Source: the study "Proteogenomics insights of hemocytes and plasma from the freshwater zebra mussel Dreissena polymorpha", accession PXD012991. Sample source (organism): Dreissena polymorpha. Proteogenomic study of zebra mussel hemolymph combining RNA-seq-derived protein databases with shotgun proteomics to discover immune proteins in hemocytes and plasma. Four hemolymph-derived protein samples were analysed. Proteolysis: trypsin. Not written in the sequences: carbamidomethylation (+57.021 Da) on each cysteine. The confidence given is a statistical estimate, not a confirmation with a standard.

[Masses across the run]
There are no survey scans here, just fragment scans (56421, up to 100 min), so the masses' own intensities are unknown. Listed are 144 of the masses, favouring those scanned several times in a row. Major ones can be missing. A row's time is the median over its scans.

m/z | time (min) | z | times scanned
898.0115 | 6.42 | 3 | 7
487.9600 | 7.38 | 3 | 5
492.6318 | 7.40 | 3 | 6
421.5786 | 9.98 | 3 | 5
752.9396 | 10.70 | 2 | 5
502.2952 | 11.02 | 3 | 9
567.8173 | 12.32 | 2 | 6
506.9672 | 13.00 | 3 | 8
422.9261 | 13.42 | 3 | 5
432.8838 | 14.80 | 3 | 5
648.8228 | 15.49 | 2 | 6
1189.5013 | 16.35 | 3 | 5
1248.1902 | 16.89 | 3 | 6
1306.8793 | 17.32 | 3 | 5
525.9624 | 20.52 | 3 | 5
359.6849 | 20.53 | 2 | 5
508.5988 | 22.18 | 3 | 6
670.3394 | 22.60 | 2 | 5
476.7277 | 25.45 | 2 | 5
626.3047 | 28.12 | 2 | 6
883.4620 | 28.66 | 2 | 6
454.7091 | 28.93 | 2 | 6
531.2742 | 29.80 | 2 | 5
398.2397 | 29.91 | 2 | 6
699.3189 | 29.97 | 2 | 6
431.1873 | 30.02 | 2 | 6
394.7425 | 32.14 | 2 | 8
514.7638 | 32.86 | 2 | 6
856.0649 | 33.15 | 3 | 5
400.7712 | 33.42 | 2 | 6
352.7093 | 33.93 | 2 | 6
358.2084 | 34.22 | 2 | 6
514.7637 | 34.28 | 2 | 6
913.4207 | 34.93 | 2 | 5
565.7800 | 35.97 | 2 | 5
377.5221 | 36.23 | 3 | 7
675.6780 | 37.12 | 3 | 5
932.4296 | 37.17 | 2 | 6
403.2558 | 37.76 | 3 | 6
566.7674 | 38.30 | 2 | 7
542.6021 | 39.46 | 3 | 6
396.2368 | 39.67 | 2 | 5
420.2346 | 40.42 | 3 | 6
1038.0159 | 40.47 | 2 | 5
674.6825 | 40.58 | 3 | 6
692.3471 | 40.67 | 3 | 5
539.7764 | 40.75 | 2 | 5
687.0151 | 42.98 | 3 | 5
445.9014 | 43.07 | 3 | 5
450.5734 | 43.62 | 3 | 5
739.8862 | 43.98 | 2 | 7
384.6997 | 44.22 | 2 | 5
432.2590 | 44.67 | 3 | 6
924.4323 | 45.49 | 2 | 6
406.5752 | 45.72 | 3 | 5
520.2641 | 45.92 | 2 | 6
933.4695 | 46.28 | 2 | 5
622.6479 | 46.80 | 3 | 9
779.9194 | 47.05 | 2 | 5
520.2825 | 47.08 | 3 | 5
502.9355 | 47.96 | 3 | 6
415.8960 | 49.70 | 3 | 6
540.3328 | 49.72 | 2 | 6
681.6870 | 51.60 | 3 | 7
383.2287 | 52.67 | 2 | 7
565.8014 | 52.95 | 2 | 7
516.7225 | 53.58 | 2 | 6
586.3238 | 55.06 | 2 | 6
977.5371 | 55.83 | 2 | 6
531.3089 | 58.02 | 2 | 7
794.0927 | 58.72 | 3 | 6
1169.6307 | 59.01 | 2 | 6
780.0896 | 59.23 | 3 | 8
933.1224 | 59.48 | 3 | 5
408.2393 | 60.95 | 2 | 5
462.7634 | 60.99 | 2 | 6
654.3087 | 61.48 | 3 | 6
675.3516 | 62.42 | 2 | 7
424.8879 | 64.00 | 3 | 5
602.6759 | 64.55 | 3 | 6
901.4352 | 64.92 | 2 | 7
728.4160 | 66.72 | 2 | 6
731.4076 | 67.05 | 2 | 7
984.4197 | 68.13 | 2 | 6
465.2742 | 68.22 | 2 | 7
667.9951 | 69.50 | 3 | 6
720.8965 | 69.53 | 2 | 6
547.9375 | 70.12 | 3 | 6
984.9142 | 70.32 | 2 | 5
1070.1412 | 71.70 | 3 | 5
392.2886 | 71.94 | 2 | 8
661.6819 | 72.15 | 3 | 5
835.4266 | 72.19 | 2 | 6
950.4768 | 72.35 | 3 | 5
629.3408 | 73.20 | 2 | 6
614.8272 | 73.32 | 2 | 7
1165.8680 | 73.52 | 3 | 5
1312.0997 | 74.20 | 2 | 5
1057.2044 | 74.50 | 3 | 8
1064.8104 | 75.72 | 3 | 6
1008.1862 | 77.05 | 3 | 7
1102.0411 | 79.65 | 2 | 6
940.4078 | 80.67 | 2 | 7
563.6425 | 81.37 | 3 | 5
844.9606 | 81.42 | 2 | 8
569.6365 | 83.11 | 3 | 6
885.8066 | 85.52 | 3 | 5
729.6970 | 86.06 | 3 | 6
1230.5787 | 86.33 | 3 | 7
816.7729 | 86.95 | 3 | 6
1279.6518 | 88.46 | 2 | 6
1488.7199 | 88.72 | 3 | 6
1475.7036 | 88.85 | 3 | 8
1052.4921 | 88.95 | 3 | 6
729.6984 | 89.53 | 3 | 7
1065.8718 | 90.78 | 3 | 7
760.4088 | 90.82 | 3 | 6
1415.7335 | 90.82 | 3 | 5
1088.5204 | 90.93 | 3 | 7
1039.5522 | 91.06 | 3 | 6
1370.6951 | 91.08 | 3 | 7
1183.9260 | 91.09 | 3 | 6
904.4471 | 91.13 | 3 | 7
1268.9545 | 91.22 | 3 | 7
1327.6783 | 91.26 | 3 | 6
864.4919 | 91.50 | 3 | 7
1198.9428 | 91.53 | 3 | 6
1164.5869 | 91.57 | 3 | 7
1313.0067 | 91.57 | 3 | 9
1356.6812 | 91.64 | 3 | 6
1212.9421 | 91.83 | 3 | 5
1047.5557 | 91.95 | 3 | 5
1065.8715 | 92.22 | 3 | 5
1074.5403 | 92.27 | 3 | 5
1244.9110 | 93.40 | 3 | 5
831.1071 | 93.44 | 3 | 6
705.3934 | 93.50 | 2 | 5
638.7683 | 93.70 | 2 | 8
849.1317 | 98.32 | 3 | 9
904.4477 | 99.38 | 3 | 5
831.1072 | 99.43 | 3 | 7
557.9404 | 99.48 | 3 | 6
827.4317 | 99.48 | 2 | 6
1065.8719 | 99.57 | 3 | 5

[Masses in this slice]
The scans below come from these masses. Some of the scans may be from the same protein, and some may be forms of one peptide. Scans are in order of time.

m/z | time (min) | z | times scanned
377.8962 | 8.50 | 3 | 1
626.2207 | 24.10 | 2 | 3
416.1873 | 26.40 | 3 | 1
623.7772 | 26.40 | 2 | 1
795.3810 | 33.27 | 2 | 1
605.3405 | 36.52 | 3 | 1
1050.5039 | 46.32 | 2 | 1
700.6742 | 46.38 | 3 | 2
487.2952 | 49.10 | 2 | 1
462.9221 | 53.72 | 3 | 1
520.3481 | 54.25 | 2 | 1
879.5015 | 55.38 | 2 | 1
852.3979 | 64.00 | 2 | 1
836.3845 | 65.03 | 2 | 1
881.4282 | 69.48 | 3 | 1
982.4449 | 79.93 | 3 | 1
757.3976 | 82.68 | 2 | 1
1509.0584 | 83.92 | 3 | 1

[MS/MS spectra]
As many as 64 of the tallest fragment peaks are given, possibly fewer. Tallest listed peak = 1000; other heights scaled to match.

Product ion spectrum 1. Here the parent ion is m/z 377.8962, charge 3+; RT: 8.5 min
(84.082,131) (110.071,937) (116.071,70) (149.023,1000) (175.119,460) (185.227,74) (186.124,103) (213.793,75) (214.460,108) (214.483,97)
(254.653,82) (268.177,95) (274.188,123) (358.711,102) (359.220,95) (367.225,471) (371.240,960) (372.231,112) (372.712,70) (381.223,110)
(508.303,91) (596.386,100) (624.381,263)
Explained peaks: 175.119: y1 | 274.188: y2 | 371.240: y3 | 186.124: y3(2+) | 508.303: y4 | 254.653: y4(2+) | 624.381: b5 | 381.223: b6(2+) | 268.177: b2-NH3 | 372.712: b6-NH3(2+) | 596.386: a5 | 84.082: imm(K-NH3) | 110.071: imm(H)
Proposed peptide: KRPIEHPVR
Chance of being right: 0.99
Could also be: none close

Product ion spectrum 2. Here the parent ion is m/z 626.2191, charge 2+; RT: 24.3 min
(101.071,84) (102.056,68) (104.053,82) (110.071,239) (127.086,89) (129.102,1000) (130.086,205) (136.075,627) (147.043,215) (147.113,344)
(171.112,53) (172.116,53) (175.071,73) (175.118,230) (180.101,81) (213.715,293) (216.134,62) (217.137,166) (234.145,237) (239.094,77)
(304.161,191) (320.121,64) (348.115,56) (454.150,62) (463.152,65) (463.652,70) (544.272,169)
Explained peaks: -
Proposed peptide: none found

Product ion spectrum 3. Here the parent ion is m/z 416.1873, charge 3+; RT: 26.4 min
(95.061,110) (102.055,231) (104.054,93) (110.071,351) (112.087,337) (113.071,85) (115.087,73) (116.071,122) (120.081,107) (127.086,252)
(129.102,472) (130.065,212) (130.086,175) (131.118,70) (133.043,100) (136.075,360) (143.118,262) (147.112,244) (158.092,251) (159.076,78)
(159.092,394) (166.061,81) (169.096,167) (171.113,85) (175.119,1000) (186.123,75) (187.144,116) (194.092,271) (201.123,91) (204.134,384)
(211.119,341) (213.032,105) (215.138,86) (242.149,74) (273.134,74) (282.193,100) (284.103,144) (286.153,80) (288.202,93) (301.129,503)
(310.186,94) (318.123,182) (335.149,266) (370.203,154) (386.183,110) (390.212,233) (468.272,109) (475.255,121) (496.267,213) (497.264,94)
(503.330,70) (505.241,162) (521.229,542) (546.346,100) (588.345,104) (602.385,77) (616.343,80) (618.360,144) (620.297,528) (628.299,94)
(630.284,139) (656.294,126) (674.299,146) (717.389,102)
Explained peaks: 147.112: y1 | 204.134: y2 | 390.212: y3 | 505.241: y4 | 301.129: b2 | 129.102: y1-H2O | 130.086: y1-NH3 | 186.123: y2-H2O | 273.134: a2 | 102.055: imm(E) | 110.071: imm(H) | 136.075: imm(Y) | 159.092: imm(W)
Proposed peptide: YHPGTGEDWGK
Chance of being right: 0.99
Could also be: none close

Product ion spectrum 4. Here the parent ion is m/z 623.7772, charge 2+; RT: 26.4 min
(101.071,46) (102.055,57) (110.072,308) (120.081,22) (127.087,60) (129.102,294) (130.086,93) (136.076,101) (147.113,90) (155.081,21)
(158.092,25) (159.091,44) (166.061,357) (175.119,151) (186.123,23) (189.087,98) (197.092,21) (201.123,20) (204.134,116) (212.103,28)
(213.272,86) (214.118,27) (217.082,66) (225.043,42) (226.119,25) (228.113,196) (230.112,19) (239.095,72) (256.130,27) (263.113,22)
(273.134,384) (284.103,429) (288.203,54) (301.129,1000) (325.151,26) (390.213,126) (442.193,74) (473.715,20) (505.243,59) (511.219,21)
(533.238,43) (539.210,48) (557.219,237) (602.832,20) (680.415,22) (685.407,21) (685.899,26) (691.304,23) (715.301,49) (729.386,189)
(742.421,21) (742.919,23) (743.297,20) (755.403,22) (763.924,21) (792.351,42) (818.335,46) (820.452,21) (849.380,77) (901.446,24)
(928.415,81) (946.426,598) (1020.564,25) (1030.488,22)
The same neutral mass as scan 3, in a different charge state and at about the same time. Recurring here: scan 3's b2, y1, y2, y3 and y4.
Explained peaks: 147.113: y1 | 204.134: y2 | 390.213: y3 | 505.243: y4 | 691.304: y6 | 792.351: y7 | 849.380: y8 | 946.426: y9 | 473.715: y9(2+) | 301.129: b2 | 129.102: y1-H2O | 130.086: y1-NH3 | 186.123: y2-H2O | 928.415: y9-H2O | 533.238: y10-H2O(2+) | 273.134: a2 | 127.087: internal-PG-CO | 155.081: internal-PG | 256.130: internal-PGT | 442.193: internal-PGTGE | 557.219: internal-PGTGED | 102.055: imm(E) | 110.072: imm(H) | 136.076: imm(Y) | 159.091: imm(W)
Proposed peptide: YHPGTGEDWGK
Chance of being right: 0.99
Could also be: none close

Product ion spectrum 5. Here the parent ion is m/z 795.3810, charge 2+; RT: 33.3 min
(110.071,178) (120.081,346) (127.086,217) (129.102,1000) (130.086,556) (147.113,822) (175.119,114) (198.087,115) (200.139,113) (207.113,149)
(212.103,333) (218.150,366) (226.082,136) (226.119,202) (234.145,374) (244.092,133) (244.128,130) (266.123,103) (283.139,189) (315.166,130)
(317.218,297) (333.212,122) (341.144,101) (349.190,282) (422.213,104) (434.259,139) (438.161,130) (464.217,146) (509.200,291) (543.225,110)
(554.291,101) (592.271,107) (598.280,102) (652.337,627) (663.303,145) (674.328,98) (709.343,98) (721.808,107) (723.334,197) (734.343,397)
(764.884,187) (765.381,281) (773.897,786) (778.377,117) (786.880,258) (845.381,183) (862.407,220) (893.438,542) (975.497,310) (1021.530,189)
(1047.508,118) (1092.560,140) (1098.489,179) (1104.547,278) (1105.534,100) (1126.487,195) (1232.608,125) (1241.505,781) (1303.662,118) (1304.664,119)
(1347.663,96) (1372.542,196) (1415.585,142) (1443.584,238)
Explained peaks: -
Proposed peptide: no reliable match

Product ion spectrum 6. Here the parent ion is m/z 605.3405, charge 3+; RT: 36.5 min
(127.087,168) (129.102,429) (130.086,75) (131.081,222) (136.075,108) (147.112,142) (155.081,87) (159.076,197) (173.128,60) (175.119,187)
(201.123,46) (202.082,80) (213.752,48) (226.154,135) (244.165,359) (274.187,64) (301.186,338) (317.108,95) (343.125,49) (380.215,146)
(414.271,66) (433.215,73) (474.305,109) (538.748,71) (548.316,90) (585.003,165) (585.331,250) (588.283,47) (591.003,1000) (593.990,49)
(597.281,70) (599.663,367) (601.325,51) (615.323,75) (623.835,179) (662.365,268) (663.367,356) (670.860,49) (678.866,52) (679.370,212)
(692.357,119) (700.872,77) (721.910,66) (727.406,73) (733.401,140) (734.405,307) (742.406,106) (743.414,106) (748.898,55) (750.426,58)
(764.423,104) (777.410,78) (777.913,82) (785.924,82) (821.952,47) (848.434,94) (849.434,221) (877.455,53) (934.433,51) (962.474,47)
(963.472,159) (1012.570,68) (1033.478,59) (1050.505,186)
Explained peaks: 147.112: y1 | 244.165: y2 | 301.186: y3 | 414.271: y4 | 433.215: b3 | 380.215: b6(2+) | 615.323: b11(2+) | 700.872: b12(2+) | 785.924: b14(2+) | 129.102: y1-H2O | 130.086: y1-NH3 | 226.154: y2-H2O | 692.357: b12-NH3(2+) | 748.898: b13-NH3(2+) | 777.410: b14-NH3(2+) | 599.663: parent-NH3(3+) | 777.913: b14-NH3(2+) 13C
Proposed peptide: RFELGRPASNTK[Carbamyl]IGPK
Chance of being right: 0.40
Could also be: none close

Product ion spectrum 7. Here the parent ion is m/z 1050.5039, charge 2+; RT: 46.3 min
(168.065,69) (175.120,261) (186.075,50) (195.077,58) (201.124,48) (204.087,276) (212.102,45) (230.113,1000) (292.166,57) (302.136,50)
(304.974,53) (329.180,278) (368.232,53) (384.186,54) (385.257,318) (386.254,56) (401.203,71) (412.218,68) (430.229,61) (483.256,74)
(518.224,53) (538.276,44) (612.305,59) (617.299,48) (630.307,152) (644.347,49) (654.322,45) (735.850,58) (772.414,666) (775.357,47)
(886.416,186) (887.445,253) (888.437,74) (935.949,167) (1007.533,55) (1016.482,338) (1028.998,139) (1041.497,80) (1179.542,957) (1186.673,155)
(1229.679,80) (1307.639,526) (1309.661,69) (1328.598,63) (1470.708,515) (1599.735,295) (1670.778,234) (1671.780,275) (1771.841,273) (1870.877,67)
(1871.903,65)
Explained peaks: 175.120: y1 | 385.257: y3 | 644.347: y5 | 772.414: y7 | 887.445: y8 | 1016.482: y9 | 1179.542: y10 | 1307.639: y11 | 654.322: y11(2+) | 1470.708: y12 | 735.850: y12(2+) | 1599.735: y13 | 1670.778: y14 | 1771.841: y15 | 886.416: y15(2+) | 1870.877: y16 | 935.949: y16(2+) | 230.113: b2 | 329.180: b3 | 430.229: b4 | 630.307: b6 | 1328.598: b11 | 368.232: y3-NH3 | 212.102: b2-H2O | 412.218: b4-H2O | 483.256: b5-H2O | 612.305: b6-H2O | 775.357: b7-H2O | 1041.497: parent-H2O(2+) | 201.124: internal-VT | 292.166: internal-YK | 302.136: internal-TAE | 401.203: internal-VTAE | 1671.780: y14 13C
Proposed peptide: TQVTAEYKYEDGACVPLR
Chance of being right: 0.99
Could also be: none close

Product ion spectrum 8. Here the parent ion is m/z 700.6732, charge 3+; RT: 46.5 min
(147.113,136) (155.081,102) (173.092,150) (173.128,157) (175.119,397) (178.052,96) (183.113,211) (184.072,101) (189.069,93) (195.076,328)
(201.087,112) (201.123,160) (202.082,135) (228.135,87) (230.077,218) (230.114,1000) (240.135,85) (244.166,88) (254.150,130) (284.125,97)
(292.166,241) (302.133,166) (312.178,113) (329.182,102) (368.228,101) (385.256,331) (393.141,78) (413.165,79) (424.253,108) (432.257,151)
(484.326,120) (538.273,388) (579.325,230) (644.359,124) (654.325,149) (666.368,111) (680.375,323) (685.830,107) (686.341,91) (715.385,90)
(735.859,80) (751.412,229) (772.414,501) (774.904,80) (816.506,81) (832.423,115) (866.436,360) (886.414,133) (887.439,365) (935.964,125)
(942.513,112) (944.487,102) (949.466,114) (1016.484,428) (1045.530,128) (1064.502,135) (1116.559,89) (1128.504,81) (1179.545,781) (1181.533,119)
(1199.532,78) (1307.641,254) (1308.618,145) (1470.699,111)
The same neutral mass as scan 7, at another charge and at about the same time. Shared peaks include that scan's y8, y9, y10, y11, y11(2+), y12, y12(2+) and y15(2+).
Explained peaks: 175.119: y1 | 385.256: y3 | 484.326: y4 | 644.359: y5 | 715.385: y6 | 772.414: y7 | 887.439: y8 | 1016.484: y9 | 1179.545: y10 | 1307.641: y11 | 654.325: y11(2+) | 1470.699: y12 | 735.859: y12(2+) | 886.414: y15(2+) | 230.114: b2 | 329.182: b3 | 368.228: y3-NH3 | 155.081: internal-TA-H2O | 173.092: internal-TA | 173.128: internal-VT-CO | 183.113: internal-VT-H2O | 201.087: internal-AE | 201.123: internal-VT | 228.135: internal-QV | 284.125: internal-TAE-H2O | 292.166: internal-YK | 302.133: internal-TAE
Proposed peptide: TQVTAEYKYEDGACVPLR
Chance of being right: 0.99
Could also be: none close

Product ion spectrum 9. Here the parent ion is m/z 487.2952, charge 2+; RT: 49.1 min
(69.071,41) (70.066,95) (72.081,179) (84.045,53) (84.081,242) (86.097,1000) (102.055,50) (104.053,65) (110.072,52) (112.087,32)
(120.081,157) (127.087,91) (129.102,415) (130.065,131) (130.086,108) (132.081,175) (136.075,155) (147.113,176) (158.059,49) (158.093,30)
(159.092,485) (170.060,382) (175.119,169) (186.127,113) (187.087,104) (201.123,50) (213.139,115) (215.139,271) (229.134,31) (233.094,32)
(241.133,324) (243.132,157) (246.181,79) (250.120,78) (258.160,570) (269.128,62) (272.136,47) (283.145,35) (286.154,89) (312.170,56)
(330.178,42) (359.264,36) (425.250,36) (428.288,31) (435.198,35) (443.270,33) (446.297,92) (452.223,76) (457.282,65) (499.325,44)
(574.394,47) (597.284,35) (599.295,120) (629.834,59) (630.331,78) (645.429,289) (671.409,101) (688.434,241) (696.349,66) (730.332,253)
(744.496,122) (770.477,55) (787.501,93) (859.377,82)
Explained peaks: 147.113: y1 | 246.181: y2 | 359.264: y3 | 446.297: y4 | 688.434: y6 | 787.501: y7 | 286.154: b2 | 129.102: y1-H2O | 130.086: y1-NH3 | 428.288: y4-H2O | 215.139: y4-NH3(2+) | 671.409: y6-NH3 | 770.477: y7-NH3 | 258.160: a2 | 201.123: internal-SL | 330.178: internal-AK[Carbamyl]S | 72.081: imm(V) | 84.081: imm(K-NH3) | 86.097: imm(L/I) | 159.092: imm(W)
Proposed peptide: WVAK[Carbamyl]SLVK
Chance of being right: 0.80
Could also be: none close

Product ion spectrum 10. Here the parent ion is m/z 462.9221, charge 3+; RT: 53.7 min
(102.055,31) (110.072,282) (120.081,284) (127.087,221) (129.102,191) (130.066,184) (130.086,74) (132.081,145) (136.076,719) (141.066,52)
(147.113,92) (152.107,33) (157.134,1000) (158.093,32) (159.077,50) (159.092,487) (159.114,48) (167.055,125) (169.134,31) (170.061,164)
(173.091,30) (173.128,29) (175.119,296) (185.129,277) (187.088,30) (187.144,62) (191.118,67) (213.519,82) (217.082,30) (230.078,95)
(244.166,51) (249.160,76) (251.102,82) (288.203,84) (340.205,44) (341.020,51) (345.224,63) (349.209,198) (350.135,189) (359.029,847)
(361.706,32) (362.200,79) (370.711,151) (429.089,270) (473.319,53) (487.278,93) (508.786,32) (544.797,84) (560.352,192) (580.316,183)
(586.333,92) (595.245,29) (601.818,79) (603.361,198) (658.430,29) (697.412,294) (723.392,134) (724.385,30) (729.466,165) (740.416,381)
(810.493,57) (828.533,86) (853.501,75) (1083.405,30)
Explained peaks: -
Proposed peptide: unassigned

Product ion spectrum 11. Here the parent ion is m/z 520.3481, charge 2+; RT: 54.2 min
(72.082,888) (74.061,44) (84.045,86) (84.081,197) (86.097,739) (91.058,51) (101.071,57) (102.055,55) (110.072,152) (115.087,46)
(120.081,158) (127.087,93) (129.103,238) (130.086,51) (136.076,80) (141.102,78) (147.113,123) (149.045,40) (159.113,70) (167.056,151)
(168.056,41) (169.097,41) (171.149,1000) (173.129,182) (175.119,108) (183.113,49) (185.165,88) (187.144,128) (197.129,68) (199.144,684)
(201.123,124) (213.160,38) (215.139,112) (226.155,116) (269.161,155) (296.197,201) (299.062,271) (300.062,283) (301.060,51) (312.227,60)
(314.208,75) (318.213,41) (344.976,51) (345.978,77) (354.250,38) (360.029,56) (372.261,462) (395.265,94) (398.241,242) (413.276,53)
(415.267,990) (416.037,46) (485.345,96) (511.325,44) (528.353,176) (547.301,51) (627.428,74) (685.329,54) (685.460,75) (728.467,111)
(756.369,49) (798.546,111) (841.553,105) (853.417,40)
Explained peaks: 147.113: y1 | 318.213: y2 | 415.267: y3 | 528.353: y4 | 728.467: y6 | 841.553: y7 | 199.144: b2 | 312.227: b3 | 413.276: b4 | 129.103: y1-H2O | 130.086: y1-NH3 | 398.241: y3-NH3 | 511.325: y4-NH3 | 395.265: b4-H2O | 171.149: a2 | 173.129: internal-TV-CO | 183.113: internal-TV-H2O | 185.165: internal-VL-CO | 187.144: internal-LT-CO | 197.129: internal-LT-H2O | 201.123: internal-TV | 213.160: internal-VL | 215.139: internal-LT | 269.161: internal-PK[Carbamyl] | 296.197: internal-VLT-H2O | 314.208: internal-VLT | 72.082: imm(V) | 74.061: imm(T) | 84.081: imm(K-NH3) | 86.097: imm(L/I)
Proposed peptide: VVLTVIPK[Carbamyl]K
Chance of being right: 0.90
Could also be: none close

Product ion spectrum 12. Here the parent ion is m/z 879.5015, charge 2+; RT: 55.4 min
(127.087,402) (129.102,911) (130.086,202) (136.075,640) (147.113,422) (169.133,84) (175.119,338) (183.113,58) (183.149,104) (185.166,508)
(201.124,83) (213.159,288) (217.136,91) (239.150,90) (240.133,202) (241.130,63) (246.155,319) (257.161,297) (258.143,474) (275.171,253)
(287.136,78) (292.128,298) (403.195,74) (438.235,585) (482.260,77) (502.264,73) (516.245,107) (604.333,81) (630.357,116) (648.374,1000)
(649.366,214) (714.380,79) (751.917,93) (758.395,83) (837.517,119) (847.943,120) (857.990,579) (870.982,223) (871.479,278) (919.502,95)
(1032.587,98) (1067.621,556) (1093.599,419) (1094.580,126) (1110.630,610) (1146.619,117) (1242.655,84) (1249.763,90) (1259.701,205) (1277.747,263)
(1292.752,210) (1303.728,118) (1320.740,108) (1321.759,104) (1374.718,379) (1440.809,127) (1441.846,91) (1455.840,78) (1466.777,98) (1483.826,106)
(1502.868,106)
Explained peaks: 147.113: y1 | 275.171: y2 | 438.235: y3 | 648.374: y5 | 919.502: y7 | 1032.587: y8 | 1146.619: y9 | 1259.701: y10 | 630.357: y10(2+) | 1374.718: y11 | 213.159: b2 | 1110.630: b9 | 604.333: b10(2+) | 1320.740: b11 | 1483.826: b12 | 129.102: y1-H2O | 130.086: y1-NH3 | 257.161: y2-H2O | 258.143: y2-NH3 | 482.260: b4-NH3 | 1093.599: b9-NH3 | 1303.728: b11-NH3 | 1466.777: b12-NH3 | 185.166: a2 | 870.982: parent-NH3(2+) | 287.136: internal-K[Carbamyl]D | 292.128: internal-YQ | 502.264: internal-PIYQ | 136.075: imm(Y) | 871.479: parent-NH3(2+) 13C
Proposed peptide: IVK[Carbamyl]DLNLRDPIYQK
Chance of being right: 0.75
Could also be: [Carbamyl]-IVKDLNLRDPIYQK - 0.10

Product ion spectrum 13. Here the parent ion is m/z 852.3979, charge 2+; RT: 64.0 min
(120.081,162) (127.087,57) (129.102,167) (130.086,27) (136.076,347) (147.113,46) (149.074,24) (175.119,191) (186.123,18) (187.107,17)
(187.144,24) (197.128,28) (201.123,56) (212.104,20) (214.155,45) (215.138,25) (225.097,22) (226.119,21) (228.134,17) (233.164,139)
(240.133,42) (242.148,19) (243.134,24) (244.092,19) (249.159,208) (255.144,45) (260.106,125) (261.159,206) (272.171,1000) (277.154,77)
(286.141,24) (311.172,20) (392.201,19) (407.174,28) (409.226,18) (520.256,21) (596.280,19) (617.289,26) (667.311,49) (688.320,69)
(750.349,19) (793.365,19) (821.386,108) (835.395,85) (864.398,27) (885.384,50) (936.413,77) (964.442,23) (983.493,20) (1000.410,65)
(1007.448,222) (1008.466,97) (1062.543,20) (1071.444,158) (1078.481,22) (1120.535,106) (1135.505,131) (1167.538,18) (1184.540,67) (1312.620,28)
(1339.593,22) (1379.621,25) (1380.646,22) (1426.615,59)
Explained peaks: 175.119: y1 | 596.280: y5 | 667.311: y6 | 885.384: y8 | 1000.410: y9 | 1071.444: y10 | 1184.540: y11 | 1312.620: y12 | 261.159: b2 | 392.201: b3 | 520.256: b4 | 750.349: y7-CH4SO | 821.386: y8-CH4SO | 936.413: y9-CH4SO | 1007.448: y10-CH4SO | 1120.535: y11-CH4SO | 1426.615: y13-NH3 | 233.164: a2 | 407.174: internal-FMQ | 120.081: imm(F) | 136.076: imm(Y)
Proposed peptide: LFMQIADAM[Oxidation]ASNGYR
Chance of being right: 0.99
Could also be: none close

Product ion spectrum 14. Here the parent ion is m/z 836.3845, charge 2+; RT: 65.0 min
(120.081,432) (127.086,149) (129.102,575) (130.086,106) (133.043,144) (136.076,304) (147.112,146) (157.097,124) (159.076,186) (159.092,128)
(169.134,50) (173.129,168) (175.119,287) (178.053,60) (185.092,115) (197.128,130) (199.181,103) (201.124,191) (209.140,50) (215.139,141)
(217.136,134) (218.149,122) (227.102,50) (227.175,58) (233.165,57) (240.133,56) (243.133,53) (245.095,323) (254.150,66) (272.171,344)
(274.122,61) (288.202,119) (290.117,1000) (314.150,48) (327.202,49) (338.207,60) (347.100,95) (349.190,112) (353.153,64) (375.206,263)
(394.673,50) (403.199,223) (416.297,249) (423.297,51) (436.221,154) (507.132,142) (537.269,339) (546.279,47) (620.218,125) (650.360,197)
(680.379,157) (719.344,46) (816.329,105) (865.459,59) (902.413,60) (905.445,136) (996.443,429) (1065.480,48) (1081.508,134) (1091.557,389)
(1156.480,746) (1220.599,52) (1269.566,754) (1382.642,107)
Explained peaks: 147.112: y1 | 218.149: y2 | 349.190: y3 | 436.221: y4 | 537.269: y5 | 650.360: y6 | 996.443: y9 | 1156.480: y10 | 1269.566: y11 | 1382.642: y12 | 159.076: b2 | 290.117: b3 | 403.199: b4 | 129.102: y1-H2O | 130.086: y1-NH3 | 201.124: y2-NH3 | 375.206: a4 | 197.128: internal-IT-H2O | 199.181: internal-IL-CO | 215.139: internal-IT | 227.175: internal-IL | 243.133: internal-EI | 274.122: internal-LC | 347.100: internal-CGE | 507.132: internal-CCGE | 133.043: imm(C(cam))
Proposed peptide: TGMILCCGEITSMAK
Chance of being right: 0.99
Could also be: none close

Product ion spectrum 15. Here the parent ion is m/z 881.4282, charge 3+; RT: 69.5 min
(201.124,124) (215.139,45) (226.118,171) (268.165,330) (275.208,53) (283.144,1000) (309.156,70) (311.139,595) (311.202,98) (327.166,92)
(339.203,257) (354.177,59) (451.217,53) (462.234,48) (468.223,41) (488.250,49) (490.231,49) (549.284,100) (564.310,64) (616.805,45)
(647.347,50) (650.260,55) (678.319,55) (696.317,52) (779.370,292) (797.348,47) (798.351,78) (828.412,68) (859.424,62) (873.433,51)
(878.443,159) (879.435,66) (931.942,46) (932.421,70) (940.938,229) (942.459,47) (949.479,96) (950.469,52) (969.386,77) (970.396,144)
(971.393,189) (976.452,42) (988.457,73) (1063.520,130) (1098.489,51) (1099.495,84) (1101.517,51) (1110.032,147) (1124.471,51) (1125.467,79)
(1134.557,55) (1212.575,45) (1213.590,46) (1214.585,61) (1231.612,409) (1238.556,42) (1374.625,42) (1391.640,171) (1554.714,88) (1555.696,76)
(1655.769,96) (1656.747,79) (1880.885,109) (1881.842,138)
Explained peaks: 275.208: y2 | 549.284: y4 | 678.319: y5 | 779.370: y6 | 878.443: y7 | 949.479: y8 | 1063.520: y9 | 1134.557: y10 | 1231.612: y11 | 1391.640: y12 | 696.317: y12(2+) | 1554.714: y13 | 1655.769: y14 | 1880.885: y16 | 940.938: y16(2+) | 976.452: y17(2+) | 1110.032: y20(2+) | 311.139: b2 | 1213.590: y11-H2O | 1214.585: y11-NH3 | 1374.625: y12-NH3 | 931.942: y16-H2O(2+) | 932.421: y16-NH3(2+) | 1101.517: y20-NH3(2+) | 283.144: a2 | 201.124: internal-VT | 226.118: internal-PQ | 268.165: internal-LPG | 309.156: internal-PQT-H2O | 327.166: internal-PQT | 339.203: internal-PGLA | 354.177: internal-PANA | 490.231: internal-PQTY | 650.260: internal-PQTYC
Proposed peptide: FYLPGLAPQTYCPANAVTENCKK
Chance of being right: 0.99
Could also be: none close

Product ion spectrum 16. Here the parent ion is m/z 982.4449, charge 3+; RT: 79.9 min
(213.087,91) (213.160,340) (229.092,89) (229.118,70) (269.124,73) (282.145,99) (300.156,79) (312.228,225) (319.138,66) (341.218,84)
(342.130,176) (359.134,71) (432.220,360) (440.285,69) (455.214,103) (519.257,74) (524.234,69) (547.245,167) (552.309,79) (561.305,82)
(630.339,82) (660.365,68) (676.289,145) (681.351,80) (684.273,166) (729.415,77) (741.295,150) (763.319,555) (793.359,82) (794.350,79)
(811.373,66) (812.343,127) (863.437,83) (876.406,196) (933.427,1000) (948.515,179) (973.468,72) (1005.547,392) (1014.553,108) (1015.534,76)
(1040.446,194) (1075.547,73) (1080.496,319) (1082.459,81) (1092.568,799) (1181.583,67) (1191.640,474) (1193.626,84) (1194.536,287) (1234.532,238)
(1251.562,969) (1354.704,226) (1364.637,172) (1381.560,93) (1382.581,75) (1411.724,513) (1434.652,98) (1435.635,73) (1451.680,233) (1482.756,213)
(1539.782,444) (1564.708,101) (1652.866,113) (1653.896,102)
Explained peaks: 432.220: y3 | 547.245: y4 | 676.289: y5 | 763.319: y6 | 876.406: y7 | 933.427: y8 | 1080.496: y9 | 1194.536: y10 | 1251.562: y11 | 1364.637: y12 | 1451.680: y13 | 229.118: b2 | 300.156: b3 | 811.373: b8 | 1040.446: b10 | 1381.560: b13 | 1434.652: y13-NH3 | 282.145: b3-H2O | 793.359: b8-H2O | 794.350: b8-NH3 | 213.087: internal-DP | 269.124: internal-PGN | 319.138: internal-GNF | 342.130: internal-PDE | 455.214: internal-PDEL | 684.273: internal-PGNWND
Proposed peptide: EVAGPGNWNDPDELSIGNFGLSEDQER
Chance of being right: 0.99
Could also be: none close

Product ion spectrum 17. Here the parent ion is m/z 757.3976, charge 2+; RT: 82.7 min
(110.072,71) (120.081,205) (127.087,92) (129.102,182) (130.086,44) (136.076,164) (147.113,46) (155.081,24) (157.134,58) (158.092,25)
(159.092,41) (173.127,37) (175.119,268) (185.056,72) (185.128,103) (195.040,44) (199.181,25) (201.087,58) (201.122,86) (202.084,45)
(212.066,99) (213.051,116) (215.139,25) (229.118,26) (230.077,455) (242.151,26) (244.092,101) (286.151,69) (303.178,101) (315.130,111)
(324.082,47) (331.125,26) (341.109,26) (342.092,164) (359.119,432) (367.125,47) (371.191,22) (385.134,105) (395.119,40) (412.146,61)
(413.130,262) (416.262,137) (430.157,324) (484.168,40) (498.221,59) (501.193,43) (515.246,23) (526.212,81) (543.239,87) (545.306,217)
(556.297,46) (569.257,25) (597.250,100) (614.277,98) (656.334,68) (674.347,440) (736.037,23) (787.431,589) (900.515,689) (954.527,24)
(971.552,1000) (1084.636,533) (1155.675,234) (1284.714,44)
Explained peaks: 175.119: y1 | 303.178: y2 | 416.262: y3 | 545.306: y4 | 674.347: y5 | 787.431: y6 | 900.515: y7 | 971.552: y8 | 1084.636: y9 | 1155.675: y10 | 1284.714: y11 | 230.077: b2 | 359.119: b3 | 430.157: b4 | 543.239: b5 | 614.277: b6 | 158.092: y1-NH3 | 286.151: y2-NH3 | 656.334: y5-H2O | 954.527: y8-NH3 | 212.066: b2-H2O | 213.051: b2-NH3 | 341.109: b3-H2O | 342.092: b3-NH3 | 412.146: b4-H2O | 413.130: b4-NH3 | 526.212: b5-NH3 | 597.250: b6-NH3 | 202.084: a2 | 331.125: a3 | 515.246: a5 | 157.134: internal-AL-CO | 185.128: internal-AL | 201.087: internal-EA | 242.151: internal-IQ | 244.092: internal-NE | 315.130: internal-NEA | 371.191: internal-EIQ
Proposed peptide: DNEALALIEEIQR
Chance of being right: 0.99
Could also be: none close

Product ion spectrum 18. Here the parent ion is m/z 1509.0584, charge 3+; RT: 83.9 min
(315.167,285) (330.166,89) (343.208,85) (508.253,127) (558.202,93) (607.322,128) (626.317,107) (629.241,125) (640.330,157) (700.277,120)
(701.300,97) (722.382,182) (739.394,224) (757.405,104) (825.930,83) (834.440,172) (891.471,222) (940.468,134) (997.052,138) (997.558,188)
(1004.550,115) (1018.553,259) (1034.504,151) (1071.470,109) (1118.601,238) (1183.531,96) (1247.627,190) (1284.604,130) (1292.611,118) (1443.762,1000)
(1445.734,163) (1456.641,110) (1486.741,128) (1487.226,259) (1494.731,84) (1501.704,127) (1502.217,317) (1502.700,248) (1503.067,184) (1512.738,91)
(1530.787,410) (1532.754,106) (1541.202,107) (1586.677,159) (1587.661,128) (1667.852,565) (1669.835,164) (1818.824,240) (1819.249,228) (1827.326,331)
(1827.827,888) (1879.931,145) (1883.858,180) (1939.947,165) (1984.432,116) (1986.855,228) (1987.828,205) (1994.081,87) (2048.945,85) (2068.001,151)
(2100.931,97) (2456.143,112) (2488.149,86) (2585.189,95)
Explained peaks: 508.253: y4 | 607.322: y5 | 834.440: y7 | 891.471: y8 | 1004.550: y9 | 1118.601: y10 | 1247.627: y11 | 1443.762: y13 | 722.382: y13(2+) | 1530.787: y14 | 1667.852: y15 | 1879.931: y17 | 940.468: y17(2+) | 2068.001: y19 | 1034.504: y19(2+) | 1292.611: y23(2+) | 1501.704: y26(2+) | 1827.326: y31(2+) | 1883.858: y32(2+) | 315.167: b3 | 757.405: b7 | 1939.947: b16 | 2456.143: b20 | 825.930: y15-NH3(2+) | 1818.824: y31-NH3(2+) | 640.330: b6-H2O | 739.394: b7-H2O | 1502.700: parent-NH3(3+) | 330.166: internal-SLE | 1502.217: y26(2+) 13C | 1827.827: y31(2+) 13C
Proposed peptide: LNSLETVIPFEYDRFDLCQDTSPDHSPVENLGQVVFGER selected as M+2
Chance of being right: 0.80
Could also be: LNSLETVIPFEYDRFDLCQ[Deamidated]DTSPDHSPVENLGQVVFGER selected as M+1 - 0.05

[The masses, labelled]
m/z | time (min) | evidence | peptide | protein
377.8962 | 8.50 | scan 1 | KRPIEHPVR | Transmembrane 9 superfamily member (A0A9D4JH00)
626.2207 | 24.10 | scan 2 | not assigned | -
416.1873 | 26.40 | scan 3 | YHPGTGEDWGK | Transmembrane 9 superfamily member (A0A9D4JH00)
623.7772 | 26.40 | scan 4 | YHPGTGEDWGK | Transmembrane 9 superfamily member (A0A9D4JH00)
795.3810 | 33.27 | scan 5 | not assigned | -
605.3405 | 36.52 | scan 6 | RFELGRPASNTK[Carbamyl]IGPK (only a guess) | 40S ribosomal protein S8 (A0A9D4SBX3), if the peptide is right
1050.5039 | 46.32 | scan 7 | TQVTAEYKYEDGACVPLR | S-adenosylmethionine synthase (A0A9D4RC16)
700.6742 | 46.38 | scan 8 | TQVTAEYKYEDGACVPLR | S-adenosylmethionine synthase (A0A9D4RC16)
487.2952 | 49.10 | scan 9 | WVAK[Carbamyl]SLVK (uncertain) | S-adenosylmethionine synthase (A0A9D4RC16), if the peptide is right
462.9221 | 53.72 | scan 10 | not assigned | -
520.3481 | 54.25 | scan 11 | VVLTVIPK[Carbamyl]K | S-adenosylmethionine synthase (A0A9D4RC16)
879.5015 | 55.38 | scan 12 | IVK[Carbamyl]DLNLRDPIYQK (site uncertain) | S-adenosylmethionine synthase (A0A9D4RC16)
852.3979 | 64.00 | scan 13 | LFMQIADAM[Oxidation]ASNGYR | Alpha-galactosidase (A0A9D4K6V2)
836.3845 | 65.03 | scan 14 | TGMILCCGEITSMAK | S-adenosylmethionine synthase (A0A9D4RC16)
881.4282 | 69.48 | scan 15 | FYLPGLAPQTYCPANAVTENCKK | Transmembrane 9 superfamily member (A0A9D4JH00)
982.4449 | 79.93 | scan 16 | EVAGPGNWNDPDELSIGNFGLSEDQER | Alpha-galactosidase (A0A9D4K6V2)
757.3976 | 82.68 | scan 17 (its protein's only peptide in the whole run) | DNEALALIEEIQR | Guanine nucleotide exchange factor VAV2 (A0A9D4F6F7) (rests on one peptide)
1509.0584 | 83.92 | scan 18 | LNSLETVIPFEYDRFDLCQDTSPDHSPVENLGQVVFGER selected as M+2 (uncertain) | Transmembrane 9 superfamily member (A0A9D4JH00)

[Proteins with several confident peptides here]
- Scans 1, 3, 4, 15 and 18: 4 peptides of Transmembrane 9 superfamily member (DPMN_138127, A0A9D4JH00). These scans cover residues 17-39, 48-86, 200-210 and 486-494 of its 654 residues.
- Scans 7, 8, 11, 12 and 14: 4 peptides of S-adenosylmethionine synthase (DPMN_024154, A0A9D4RC16). These scans cover residues 82-96, 202-219, 246-254 and 380-393 of its 415 residues. Scan 9 may belong here too.
- Scans 13 and 16: 2 peptides of Alpha-galactosidase (DPMN_107322, A0A9D4K6V2). These scans cover residues 65-79 and 254-280 of its 419 residues.